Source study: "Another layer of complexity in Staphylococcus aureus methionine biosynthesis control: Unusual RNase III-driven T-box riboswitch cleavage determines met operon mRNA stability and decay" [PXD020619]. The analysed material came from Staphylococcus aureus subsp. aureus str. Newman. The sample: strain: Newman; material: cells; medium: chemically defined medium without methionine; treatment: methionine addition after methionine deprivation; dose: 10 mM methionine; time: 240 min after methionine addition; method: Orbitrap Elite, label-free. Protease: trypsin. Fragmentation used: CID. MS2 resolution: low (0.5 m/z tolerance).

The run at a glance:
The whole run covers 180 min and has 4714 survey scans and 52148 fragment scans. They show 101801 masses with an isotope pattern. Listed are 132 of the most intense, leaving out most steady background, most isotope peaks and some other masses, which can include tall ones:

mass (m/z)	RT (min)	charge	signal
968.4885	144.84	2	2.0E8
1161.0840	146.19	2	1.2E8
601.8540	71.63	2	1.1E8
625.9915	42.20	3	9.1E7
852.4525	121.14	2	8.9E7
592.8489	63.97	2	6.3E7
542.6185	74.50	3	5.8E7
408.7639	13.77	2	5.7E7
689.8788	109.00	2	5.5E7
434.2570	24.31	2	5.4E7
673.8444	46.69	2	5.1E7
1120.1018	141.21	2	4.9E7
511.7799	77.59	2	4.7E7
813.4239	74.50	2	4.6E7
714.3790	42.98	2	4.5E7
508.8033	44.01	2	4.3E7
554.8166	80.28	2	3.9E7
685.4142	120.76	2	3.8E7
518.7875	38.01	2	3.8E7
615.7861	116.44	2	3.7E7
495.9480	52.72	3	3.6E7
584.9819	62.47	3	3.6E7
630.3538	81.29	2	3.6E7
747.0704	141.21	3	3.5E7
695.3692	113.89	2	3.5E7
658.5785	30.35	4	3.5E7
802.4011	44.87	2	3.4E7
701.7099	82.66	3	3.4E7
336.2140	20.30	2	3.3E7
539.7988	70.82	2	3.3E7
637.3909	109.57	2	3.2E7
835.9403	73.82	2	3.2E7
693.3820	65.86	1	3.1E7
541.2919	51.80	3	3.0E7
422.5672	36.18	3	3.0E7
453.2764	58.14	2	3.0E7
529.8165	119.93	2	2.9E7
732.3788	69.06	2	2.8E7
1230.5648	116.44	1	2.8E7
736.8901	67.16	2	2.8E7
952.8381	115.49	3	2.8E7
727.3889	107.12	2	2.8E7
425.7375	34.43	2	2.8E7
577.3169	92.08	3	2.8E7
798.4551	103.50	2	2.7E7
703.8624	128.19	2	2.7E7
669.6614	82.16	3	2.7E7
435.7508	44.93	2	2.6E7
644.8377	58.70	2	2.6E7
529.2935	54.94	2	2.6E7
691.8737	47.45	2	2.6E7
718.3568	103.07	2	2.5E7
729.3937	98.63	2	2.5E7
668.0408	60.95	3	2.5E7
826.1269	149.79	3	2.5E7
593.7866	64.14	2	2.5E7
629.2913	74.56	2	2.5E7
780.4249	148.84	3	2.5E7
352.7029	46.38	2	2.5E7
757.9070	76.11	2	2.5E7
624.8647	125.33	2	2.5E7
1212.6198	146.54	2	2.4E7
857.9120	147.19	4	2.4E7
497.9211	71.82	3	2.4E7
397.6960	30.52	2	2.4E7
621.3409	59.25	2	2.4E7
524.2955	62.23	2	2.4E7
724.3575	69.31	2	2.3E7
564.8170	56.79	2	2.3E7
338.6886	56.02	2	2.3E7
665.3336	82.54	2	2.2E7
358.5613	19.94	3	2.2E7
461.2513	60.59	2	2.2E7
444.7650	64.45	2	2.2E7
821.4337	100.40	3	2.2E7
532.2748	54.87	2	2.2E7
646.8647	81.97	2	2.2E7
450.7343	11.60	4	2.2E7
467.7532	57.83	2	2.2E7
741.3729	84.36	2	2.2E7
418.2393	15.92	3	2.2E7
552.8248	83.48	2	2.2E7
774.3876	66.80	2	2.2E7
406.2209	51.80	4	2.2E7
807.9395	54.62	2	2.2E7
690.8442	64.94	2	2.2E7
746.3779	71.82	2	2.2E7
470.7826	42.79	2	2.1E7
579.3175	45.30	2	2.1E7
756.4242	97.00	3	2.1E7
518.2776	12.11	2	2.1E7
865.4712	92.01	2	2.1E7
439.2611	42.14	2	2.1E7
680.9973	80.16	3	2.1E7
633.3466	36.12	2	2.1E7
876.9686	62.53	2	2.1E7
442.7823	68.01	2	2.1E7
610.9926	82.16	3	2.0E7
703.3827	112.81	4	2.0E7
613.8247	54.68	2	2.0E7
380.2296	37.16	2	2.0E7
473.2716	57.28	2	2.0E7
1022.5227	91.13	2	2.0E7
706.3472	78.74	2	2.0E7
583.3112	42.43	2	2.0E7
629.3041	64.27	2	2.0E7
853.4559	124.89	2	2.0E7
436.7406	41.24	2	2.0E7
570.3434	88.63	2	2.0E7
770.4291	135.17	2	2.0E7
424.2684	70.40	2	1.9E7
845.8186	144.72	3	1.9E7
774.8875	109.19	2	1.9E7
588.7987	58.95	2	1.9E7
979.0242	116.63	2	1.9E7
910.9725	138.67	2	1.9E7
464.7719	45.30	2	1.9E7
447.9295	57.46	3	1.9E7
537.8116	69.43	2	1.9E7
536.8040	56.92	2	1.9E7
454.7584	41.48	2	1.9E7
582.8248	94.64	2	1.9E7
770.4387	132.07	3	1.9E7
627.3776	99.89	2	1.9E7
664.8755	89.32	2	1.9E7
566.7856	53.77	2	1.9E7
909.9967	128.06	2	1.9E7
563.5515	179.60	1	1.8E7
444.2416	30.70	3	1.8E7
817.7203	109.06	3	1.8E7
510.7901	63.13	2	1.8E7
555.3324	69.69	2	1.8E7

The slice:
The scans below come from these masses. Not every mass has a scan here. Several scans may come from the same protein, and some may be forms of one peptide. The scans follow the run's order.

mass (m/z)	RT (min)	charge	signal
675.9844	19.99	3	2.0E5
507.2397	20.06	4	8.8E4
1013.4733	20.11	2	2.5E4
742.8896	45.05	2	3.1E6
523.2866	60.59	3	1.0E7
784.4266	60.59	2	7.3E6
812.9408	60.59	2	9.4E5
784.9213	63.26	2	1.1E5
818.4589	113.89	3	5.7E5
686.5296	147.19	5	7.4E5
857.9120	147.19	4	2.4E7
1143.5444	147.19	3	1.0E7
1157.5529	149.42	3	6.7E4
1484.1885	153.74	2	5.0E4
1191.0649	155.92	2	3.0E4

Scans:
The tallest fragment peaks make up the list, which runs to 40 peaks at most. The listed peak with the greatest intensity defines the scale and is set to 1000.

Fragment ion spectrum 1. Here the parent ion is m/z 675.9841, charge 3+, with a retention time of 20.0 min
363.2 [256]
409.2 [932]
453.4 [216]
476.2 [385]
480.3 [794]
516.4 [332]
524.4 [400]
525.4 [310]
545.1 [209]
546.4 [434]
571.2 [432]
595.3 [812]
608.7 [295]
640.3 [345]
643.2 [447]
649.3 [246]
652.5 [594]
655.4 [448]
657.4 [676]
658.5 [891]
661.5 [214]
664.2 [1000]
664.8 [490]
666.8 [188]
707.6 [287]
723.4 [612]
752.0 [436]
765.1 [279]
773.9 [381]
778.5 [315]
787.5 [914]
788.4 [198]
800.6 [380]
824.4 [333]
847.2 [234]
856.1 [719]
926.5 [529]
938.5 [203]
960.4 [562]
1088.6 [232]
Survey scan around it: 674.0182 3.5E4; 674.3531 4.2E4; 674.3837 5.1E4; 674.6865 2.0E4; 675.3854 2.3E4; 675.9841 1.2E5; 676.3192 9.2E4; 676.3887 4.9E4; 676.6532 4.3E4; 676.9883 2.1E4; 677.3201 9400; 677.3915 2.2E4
Assignment: TTIHAYTGDQNTQDAPHR (almost certain, 99%)
From: Glyceraldehyde-3-phosphate dehydrogenase (gapA, P0A038)
Ion assignments: 409.2 -> y3+ | 787.5 -> y14++ | 595.3 -> y5+ | 480.3 -> y4+ | 856.1 -> y15++ | 723.4 -> y6+ | 652.5 -> b12++ | 960.4 -> b9+ | 926.5 -> b17++ | 752.0 -> y13++ | 571.2 -> y15+++ | 524.4 -> b5+ | 773.9 -> b14++ | 824.4 -> y7+ | 608.7 -> y16+++ | 707.6 -> b13-H2O++ | 765.1 -> b14-H2O++ | 1088.6 -> b10+ | 453.4 -> b4+ | 661.5 -> y12-H2O++ | 545.1 -> b10++ | 938.5 -> y8+

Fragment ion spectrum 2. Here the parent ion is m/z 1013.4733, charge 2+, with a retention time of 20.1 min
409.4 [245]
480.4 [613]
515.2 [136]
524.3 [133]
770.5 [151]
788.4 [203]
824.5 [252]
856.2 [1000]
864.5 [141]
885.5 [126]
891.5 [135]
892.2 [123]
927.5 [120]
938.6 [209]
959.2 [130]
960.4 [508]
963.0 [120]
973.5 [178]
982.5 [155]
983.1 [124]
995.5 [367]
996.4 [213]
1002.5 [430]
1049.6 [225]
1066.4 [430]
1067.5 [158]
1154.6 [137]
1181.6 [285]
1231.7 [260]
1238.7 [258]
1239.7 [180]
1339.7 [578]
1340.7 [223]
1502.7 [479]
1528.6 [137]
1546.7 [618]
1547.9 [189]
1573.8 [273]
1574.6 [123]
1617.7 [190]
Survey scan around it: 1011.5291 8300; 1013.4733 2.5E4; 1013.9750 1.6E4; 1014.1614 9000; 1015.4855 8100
The same neutral mass as scan 1, at another charge and at about the same time. The peaks in common include that scan's b5+, b9+, y3+, y4+, y7+, y8+ and y15++.
Assignment: TTIHAYTGDQNTQDAPHR (almost certain, 99%)
From: Glyceraldehyde-3-phosphate dehydrogenase (gapA, P0A038)
Ion assignments: 856.2 -> y15++ | 1546.7 -> b14+ | 480.4 -> y4+ | 1339.7 -> y12+ | 960.4 -> b9+ | 1502.7 -> y13+ | 1066.4 -> y9+ | 1181.6 -> y10+ | 1573.8 -> y14+ | 1238.7 -> y11+ | 824.5 -> y7+ | 409.4 -> y3+ | 1049.6 -> y9-NH3+ | 1340.7 -> y12+ iso1 | 938.6 -> y8+ | 788.4 -> b7+ | 1617.7 -> b15+ | 1547.9 -> b14+ iso1 | 1239.7 -> y11+ iso1 | 1067.5 -> y9+ iso1 | 770.5 -> b7-H2O+ | 524.3 -> b5+ | 1574.6 -> y14+ iso1 | 963.0 -> y17++

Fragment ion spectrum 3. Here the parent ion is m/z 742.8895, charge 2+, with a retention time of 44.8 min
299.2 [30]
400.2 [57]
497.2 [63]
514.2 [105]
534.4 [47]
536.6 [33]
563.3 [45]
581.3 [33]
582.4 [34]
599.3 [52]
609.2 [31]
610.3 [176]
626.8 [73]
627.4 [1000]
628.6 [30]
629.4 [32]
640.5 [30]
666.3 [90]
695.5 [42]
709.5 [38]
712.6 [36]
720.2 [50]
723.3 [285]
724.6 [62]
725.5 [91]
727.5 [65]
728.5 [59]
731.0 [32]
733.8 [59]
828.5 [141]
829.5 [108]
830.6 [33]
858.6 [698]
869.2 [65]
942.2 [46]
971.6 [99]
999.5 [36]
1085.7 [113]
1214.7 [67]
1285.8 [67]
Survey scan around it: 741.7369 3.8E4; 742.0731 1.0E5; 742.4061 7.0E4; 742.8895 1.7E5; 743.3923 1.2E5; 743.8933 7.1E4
Assignment: [+57.0215]-AAAENIIPNSTGAAK (less likely, 35%)
From: Glyceraldehyde-3-phosphate dehydrogenase (gapA, P0A038), if the peptide is right
Ion assignments: 627.4 -> b6+ | 858.6 -> y9+ | 723.3 -> b7-NH3+ | 610.3 -> b6-NH3+ | 1085.7 -> y11+ | 514.2 -> b5+ | 971.6 -> y10+ | 1214.7 -> y12+ | 1285.8 -> y13+ | 727.5 -> y8-H2O+ | 497.2 -> b5-NH3+ | 400.2 -> b4+ | 599.3 -> a6+ | 534.4 -> y6+ | 609.2 -> b6-H2O+

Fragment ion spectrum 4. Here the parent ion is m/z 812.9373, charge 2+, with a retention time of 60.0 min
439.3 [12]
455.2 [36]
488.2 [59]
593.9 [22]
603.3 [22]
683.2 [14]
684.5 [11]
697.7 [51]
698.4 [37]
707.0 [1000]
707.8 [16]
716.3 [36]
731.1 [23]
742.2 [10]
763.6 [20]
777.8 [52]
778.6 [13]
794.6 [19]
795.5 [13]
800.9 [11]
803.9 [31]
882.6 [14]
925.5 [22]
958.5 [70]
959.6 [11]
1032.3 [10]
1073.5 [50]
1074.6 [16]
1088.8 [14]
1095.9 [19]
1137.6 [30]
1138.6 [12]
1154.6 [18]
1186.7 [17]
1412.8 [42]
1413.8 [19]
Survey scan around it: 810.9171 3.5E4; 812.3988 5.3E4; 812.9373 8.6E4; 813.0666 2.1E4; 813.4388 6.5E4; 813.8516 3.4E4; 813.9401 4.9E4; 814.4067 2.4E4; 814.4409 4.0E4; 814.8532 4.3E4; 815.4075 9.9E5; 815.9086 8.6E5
Assignment: VIPEIDGK[+57.0215]LDGGAQR (more likely than not, 70%)
From: Glyceraldehyde-3-phosphate dehydrogenase (gapA, P0A038), if the peptide is right
Ion assignments: 707.0 -> y13++ | 958.5 -> y9+ | 488.2 -> y5+ | 1073.5 -> y10+ | 1412.8 -> y13+ | 698.4 -> y7-H2O+ | 455.2 -> b8++ | 716.3 -> y7+ | 803.9 -> prec-H2O++ | 1137.6 -> b10+ | 593.9 -> y11++ | 603.3 -> y6+ | 763.6 -> y14++ | 1413.8 -> y13+ iso1 | 1074.6 -> y10+ iso1 | 439.3 -> b4+ | 1138.6 -> b10+ iso1 | 959.6 -> y9+ iso1

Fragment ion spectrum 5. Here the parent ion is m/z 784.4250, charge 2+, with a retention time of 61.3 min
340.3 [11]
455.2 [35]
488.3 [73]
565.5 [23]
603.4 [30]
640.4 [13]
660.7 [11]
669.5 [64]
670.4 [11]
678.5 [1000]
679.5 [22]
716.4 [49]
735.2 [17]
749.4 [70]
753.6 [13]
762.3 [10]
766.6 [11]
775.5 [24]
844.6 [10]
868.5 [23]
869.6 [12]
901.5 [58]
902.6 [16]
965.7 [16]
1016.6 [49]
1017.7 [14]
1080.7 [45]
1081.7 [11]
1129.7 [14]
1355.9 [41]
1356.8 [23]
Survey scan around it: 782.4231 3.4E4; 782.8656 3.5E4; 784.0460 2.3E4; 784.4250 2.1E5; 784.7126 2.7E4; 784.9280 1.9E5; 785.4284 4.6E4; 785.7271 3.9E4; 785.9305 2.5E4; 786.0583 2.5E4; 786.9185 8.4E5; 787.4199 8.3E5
Assignment: VIPEIDGKLDGGAQR (almost certain, 99%)
From: Glyceraldehyde-3-phosphate dehydrogenase (gapA, P0A038)
Ion assignments: 678.5 -> y13++ | 488.3 -> y5+ | 669.5 -> y13-H2O++ | 901.5 -> y9+ | 716.4 -> y7+ | 1016.6 -> y10+ | 1080.7 -> b10+ | 1355.9 -> y13+ | 603.4 -> y6+ | 775.5 -> prec-H2O++ | 1356.8 -> y13+ iso1 | 565.5 -> y11++ | 902.6 -> y9+ iso1 | 965.7 -> b9+ | 1017.7 -> y10+ iso1 | 1081.7 -> b10+ iso1

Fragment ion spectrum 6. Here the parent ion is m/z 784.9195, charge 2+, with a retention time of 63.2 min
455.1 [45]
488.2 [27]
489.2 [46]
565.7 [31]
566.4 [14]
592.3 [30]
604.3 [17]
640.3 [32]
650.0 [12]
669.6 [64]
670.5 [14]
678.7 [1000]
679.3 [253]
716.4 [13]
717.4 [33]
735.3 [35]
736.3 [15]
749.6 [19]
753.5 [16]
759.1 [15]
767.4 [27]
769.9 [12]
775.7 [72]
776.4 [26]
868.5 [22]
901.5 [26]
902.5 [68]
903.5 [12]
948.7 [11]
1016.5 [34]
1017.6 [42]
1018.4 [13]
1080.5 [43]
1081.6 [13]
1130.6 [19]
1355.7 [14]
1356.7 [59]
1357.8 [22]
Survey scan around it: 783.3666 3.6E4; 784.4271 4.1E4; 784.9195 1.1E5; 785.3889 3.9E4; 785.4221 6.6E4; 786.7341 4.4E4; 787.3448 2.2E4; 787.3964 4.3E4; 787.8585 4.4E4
Compared with scan 5, the neutral mass is about 0.99 Da heavier. Recurring here: that scan's b10+, y11++ and y13++.
Assignment: VIPEIDGKLDGGAQ[+0.9840]R (highly likely, 90%)
From: Glyceraldehyde-3-phosphate dehydrogenase (gapA, P0A038)
Ion assignments: 678.7 -> y13++ | 902.5 -> y9+ | 1356.7 -> y13+ | 489.2 -> y5+ | 1080.5 -> b10+ | 1017.6 -> y10+ | 717.4 -> y7+ | 565.7 -> y11++ | 1357.8 -> y13+ iso1 | 604.3 -> y6+ | 1018.4 -> y10+ iso1 | 1081.6 -> b10+ iso1 | 903.5 -> y9+ iso1

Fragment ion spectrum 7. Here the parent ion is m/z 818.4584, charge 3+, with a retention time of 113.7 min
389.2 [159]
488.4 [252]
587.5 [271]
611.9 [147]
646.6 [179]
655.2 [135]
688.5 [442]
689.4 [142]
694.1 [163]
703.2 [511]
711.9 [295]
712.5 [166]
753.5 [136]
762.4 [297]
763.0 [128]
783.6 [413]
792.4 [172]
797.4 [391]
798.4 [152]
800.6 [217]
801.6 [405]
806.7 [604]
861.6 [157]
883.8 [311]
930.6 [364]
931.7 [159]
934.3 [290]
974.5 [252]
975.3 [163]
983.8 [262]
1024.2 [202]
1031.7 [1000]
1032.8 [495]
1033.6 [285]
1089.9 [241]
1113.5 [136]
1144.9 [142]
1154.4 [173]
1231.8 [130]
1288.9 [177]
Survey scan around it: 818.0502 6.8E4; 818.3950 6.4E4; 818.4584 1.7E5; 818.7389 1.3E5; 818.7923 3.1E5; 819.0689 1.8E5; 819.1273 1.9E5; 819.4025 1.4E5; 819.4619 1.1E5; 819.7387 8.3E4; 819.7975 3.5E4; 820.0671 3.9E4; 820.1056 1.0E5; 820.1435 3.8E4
Assignment: LDGGAQRVPVATGSLTELTVVLEK (almost certain, 99%)
From: Glyceraldehyde-3-phosphate dehydrogenase (gapA, P0A038)
Ion assignments: 1031.7 -> y9+ | 703.2 -> b15-H2O++ | 1032.8 -> y9+ iso1 | 688.5 -> y6+ | 801.6 -> y7+ | 797.4 -> b8+ | 930.6 -> y8+ | 883.8 -> b18++ | 762.4 -> b16++ | 711.9 -> b15++ | 934.3 -> b19++ | 587.5 -> y5+ | 983.8 -> b20++ | 488.4 -> y4+ | 1089.9 -> b22++ | 1024.2 -> b21-H2O++ | 646.6 -> b14-H2O++ | 1288.9 -> y12+ | 1154.4 -> b23++ | 389.2 -> y3+ | 931.7 -> y8+ iso1 | 798.4 -> b8+ iso1 | 611.9 -> b13++ | 689.4 -> y6+ iso1 | 1113.5 -> y22++ | 753.5 -> b16-H2O++ | 655.2 -> b14++ | 1231.8 -> y11+

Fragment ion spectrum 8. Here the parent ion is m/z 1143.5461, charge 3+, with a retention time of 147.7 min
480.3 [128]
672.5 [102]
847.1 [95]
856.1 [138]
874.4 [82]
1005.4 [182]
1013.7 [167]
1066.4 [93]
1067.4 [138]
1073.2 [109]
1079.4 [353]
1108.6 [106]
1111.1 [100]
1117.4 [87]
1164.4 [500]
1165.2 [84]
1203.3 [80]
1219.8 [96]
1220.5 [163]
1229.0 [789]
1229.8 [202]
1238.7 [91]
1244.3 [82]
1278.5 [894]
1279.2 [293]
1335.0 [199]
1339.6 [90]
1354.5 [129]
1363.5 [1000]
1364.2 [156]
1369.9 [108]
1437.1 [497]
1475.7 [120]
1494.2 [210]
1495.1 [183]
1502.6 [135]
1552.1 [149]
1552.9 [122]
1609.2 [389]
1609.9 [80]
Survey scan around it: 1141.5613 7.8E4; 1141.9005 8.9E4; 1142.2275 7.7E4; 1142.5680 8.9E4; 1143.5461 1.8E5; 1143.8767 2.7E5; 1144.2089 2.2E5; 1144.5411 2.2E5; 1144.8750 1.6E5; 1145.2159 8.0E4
Relative to scan 2, the neutral mass is about 1402.68 Da heavier. Recurring here: scan 2's y4+, y9+, y11+, y12+, y13+ and y15++.
Assignment: VLNDDFGLVEGLMTTIHAYTGDQNTQDAPHR (almost certain, 99%)
From: Glyceraldehyde-3-phosphate dehydrogenase (gapA, P0A038)
Ion assignments: 1363.5 -> y25++ | 1278.5 -> y23++ | 1229.0 -> y22++ | 1164.4 -> y21++ | 1437.1 -> y26++ | 1609.2 -> y29++ | 1079.4 -> y19++ | 1494.2 -> y27++ | 1335.0 -> y24++ | 1013.7 -> y18++ | 1220.5 -> y11-H2O+ | 1552.1 -> y28++ | 856.1 -> y15++ | 1502.6 -> y13+ | 480.3 -> y4+ | 1073.2 -> y29+++ | 1066.4 -> y9+ | 1238.7 -> y11+ | 1339.6 -> y12+ | 874.4 -> b8+

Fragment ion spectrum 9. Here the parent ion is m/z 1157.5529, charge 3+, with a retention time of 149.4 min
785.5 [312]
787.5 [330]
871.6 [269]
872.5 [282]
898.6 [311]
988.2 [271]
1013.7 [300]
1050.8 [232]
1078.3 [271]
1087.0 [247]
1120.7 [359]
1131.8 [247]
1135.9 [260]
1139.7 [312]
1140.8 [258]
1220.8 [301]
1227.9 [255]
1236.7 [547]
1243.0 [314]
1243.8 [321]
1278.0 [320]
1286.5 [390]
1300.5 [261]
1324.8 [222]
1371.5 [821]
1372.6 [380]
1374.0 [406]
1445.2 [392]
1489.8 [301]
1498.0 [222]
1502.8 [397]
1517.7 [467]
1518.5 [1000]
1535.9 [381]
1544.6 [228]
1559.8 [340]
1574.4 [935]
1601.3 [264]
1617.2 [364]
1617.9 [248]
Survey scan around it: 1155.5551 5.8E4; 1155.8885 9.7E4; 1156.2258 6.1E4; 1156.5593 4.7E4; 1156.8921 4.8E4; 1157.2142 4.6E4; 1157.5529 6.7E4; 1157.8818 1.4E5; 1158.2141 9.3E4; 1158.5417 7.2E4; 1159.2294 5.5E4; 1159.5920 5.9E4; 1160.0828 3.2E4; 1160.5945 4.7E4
Assignment: [+26.0157]-VLNDDFGLVEGLM[+15.9949]TTIHAYTGDQNTQDAPHR (less likely, 30%)
From: Glyceraldehyde-3-phosphate dehydrogenase (gapA, P0A038), if the peptide is right
Ion assignments: 1371.5 -> y25++ | 1236.7 -> y22++ | 1502.8 -> y13+ | 1286.5 -> y23++ | 1617.2 -> y29++ | 1559.8 -> y28++ | 787.5 -> b7+ or y14++ | 1013.7 -> y18++ | 1087.0 -> y19++

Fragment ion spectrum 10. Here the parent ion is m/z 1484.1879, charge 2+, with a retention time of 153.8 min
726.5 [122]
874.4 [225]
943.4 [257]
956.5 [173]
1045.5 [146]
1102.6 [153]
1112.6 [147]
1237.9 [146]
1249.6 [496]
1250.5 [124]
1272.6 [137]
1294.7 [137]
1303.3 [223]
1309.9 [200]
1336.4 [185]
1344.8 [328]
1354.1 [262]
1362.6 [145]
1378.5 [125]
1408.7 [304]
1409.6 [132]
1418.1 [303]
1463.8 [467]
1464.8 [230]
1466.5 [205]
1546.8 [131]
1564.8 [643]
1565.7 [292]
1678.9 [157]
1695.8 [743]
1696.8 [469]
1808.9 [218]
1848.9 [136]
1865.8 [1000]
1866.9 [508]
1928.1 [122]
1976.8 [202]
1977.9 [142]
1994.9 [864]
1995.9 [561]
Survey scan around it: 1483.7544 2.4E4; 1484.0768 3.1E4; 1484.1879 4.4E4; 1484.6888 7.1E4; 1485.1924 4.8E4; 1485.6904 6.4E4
Assignment: VLNDDFGLVEGLMTTIHAYTGDQNTQD (almost certain, 99%)
From: Glyceraldehyde-3-phosphate dehydrogenase (gapA, P0A038)
Ion assignments: 1865.8 -> y17+ | 1994.9 -> y18+ | 1695.8 -> y15+ | 1564.8 -> y14+ | 1995.9 -> y18+ iso1 | 1866.9 -> y17+ iso1 | 1249.6 -> y11+ | 1696.8 -> y15+ iso1 | 1463.8 -> y13+ | 1565.7 -> y14+ iso1 | 1464.8 -> y13+ iso1 | 874.4 -> b8+ | 1303.3 -> b24++ | 1808.9 -> y16+ | 1976.8 -> y18-H2O+ | 956.5 -> b9-NH3+ | 1102.6 -> b10+ | 1112.6 -> y10+ | 1045.5 -> b19++ | 1362.6 -> y12+ | 1272.6 -> b12+ | 1848.9 -> y17-NH3+ | 1546.8 -> y14-H2O+ | 1378.5 -> y25++ | 1250.5 -> y11+ iso1

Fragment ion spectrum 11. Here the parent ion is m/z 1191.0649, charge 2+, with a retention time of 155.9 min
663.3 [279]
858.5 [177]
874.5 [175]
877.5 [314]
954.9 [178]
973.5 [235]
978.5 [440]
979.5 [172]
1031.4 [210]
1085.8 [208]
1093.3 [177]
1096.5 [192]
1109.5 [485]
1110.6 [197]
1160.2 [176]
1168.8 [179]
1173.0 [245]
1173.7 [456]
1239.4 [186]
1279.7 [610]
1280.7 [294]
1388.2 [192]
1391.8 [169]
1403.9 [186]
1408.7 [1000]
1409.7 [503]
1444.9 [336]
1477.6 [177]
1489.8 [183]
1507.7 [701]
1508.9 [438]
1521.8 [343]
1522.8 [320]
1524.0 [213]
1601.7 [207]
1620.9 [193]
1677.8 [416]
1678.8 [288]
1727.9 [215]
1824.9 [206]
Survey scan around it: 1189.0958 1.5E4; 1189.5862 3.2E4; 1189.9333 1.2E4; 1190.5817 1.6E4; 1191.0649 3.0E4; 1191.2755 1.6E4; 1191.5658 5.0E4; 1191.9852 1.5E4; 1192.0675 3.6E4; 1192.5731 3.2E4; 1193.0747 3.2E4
Relative to scan 10, this peptide measures about 586.25 Da lighter. The peaks in common include that scan's b8+. Shifted by that mass: scan 10's y11+ to 663.3 (y6+ here), y13+ to 877.5 (y8+ here), y14+ to 978.5 (y9+ here), y15+ to 1109.5 (y10+ here), y17+ to 1279.7 (y12+ here).
Assignment: VLNDDFGLVEGLMTTIHAYTGD (almost certain, 99%)
From: Glyceraldehyde-3-phosphate dehydrogenase (gapA, P0A038)
Ion assignments: 1408.7 -> y13+ | 1507.7 -> y14+ | 1279.7 -> y12+ | 1409.7 -> y13+ iso1 | 1109.5 -> y10+ | 978.5 -> y9+ | 1508.9 -> y14+ iso1 | 1677.8 -> y16+ | 877.5 -> y8+ | 1280.7 -> y12+ iso1 | 1678.8 -> y16+ iso1 | 663.3 -> y6+ | 973.5 -> b9+ | 1824.9 -> y17+ | 1110.6 -> y10+ iso1 | 1620.9 -> y15+ | 1489.8 -> y14-H2O+ | 874.5 -> b8+ | 979.5 -> y9+ iso1

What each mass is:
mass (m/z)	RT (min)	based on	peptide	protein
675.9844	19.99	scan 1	TTIHAYTGDQNTQDAPHR	gapA
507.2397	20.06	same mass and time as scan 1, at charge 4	TTIHAYTGDQNTQDAPHR	gapA
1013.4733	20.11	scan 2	TTIHAYTGDQNTQDAPHR	gapA
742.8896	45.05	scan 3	[+57.0215]-AAAENIIPNSTGAAK (only a guess)	gapA, if the peptide is right
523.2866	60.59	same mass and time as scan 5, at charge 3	VIPEIDGKLDGGAQR	gapA
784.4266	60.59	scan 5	VIPEIDGKLDGGAQR	gapA
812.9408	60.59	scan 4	VIPEIDGK[+57.0215]LDGGAQR (uncertain)	gapA, if the peptide is right
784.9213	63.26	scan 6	VIPEIDGKLDGGAQ[+0.9840]R	gapA
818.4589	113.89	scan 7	LDGGAQRVPVATGSLTELTVVLEK	gapA
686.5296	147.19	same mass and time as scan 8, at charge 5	VLNDDFGLVEGLMTTIHAYTGDQNTQDAPHR	gapA
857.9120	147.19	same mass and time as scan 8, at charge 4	VLNDDFGLVEGLMTTIHAYTGDQNTQDAPHR	gapA
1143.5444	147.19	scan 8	VLNDDFGLVEGLMTTIHAYTGDQNTQDAPHR	gapA
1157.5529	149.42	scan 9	[+26.0157]-VLNDDFGLVEGLM[+15.9949]TTIHAYTGDQNTQDAPHR (only a guess)	gapA, if the peptide is right
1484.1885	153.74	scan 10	VLNDDFGLVEGLMTTIHAYTGDQNTQD	gapA
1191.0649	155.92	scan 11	VLNDDFGLVEGLMTTIHAYTGD	gapA

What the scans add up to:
- Scans 1, 2, 5, 6, 7, 8, 10 and 11: 6 peptides of Glyceraldehyde-3-phosphate dehydrogenase (gapA, P0A038). These scans cover residues 162-192 and 220-251 of its 336 residues. Scans 3, 4 and 9 may belong here too.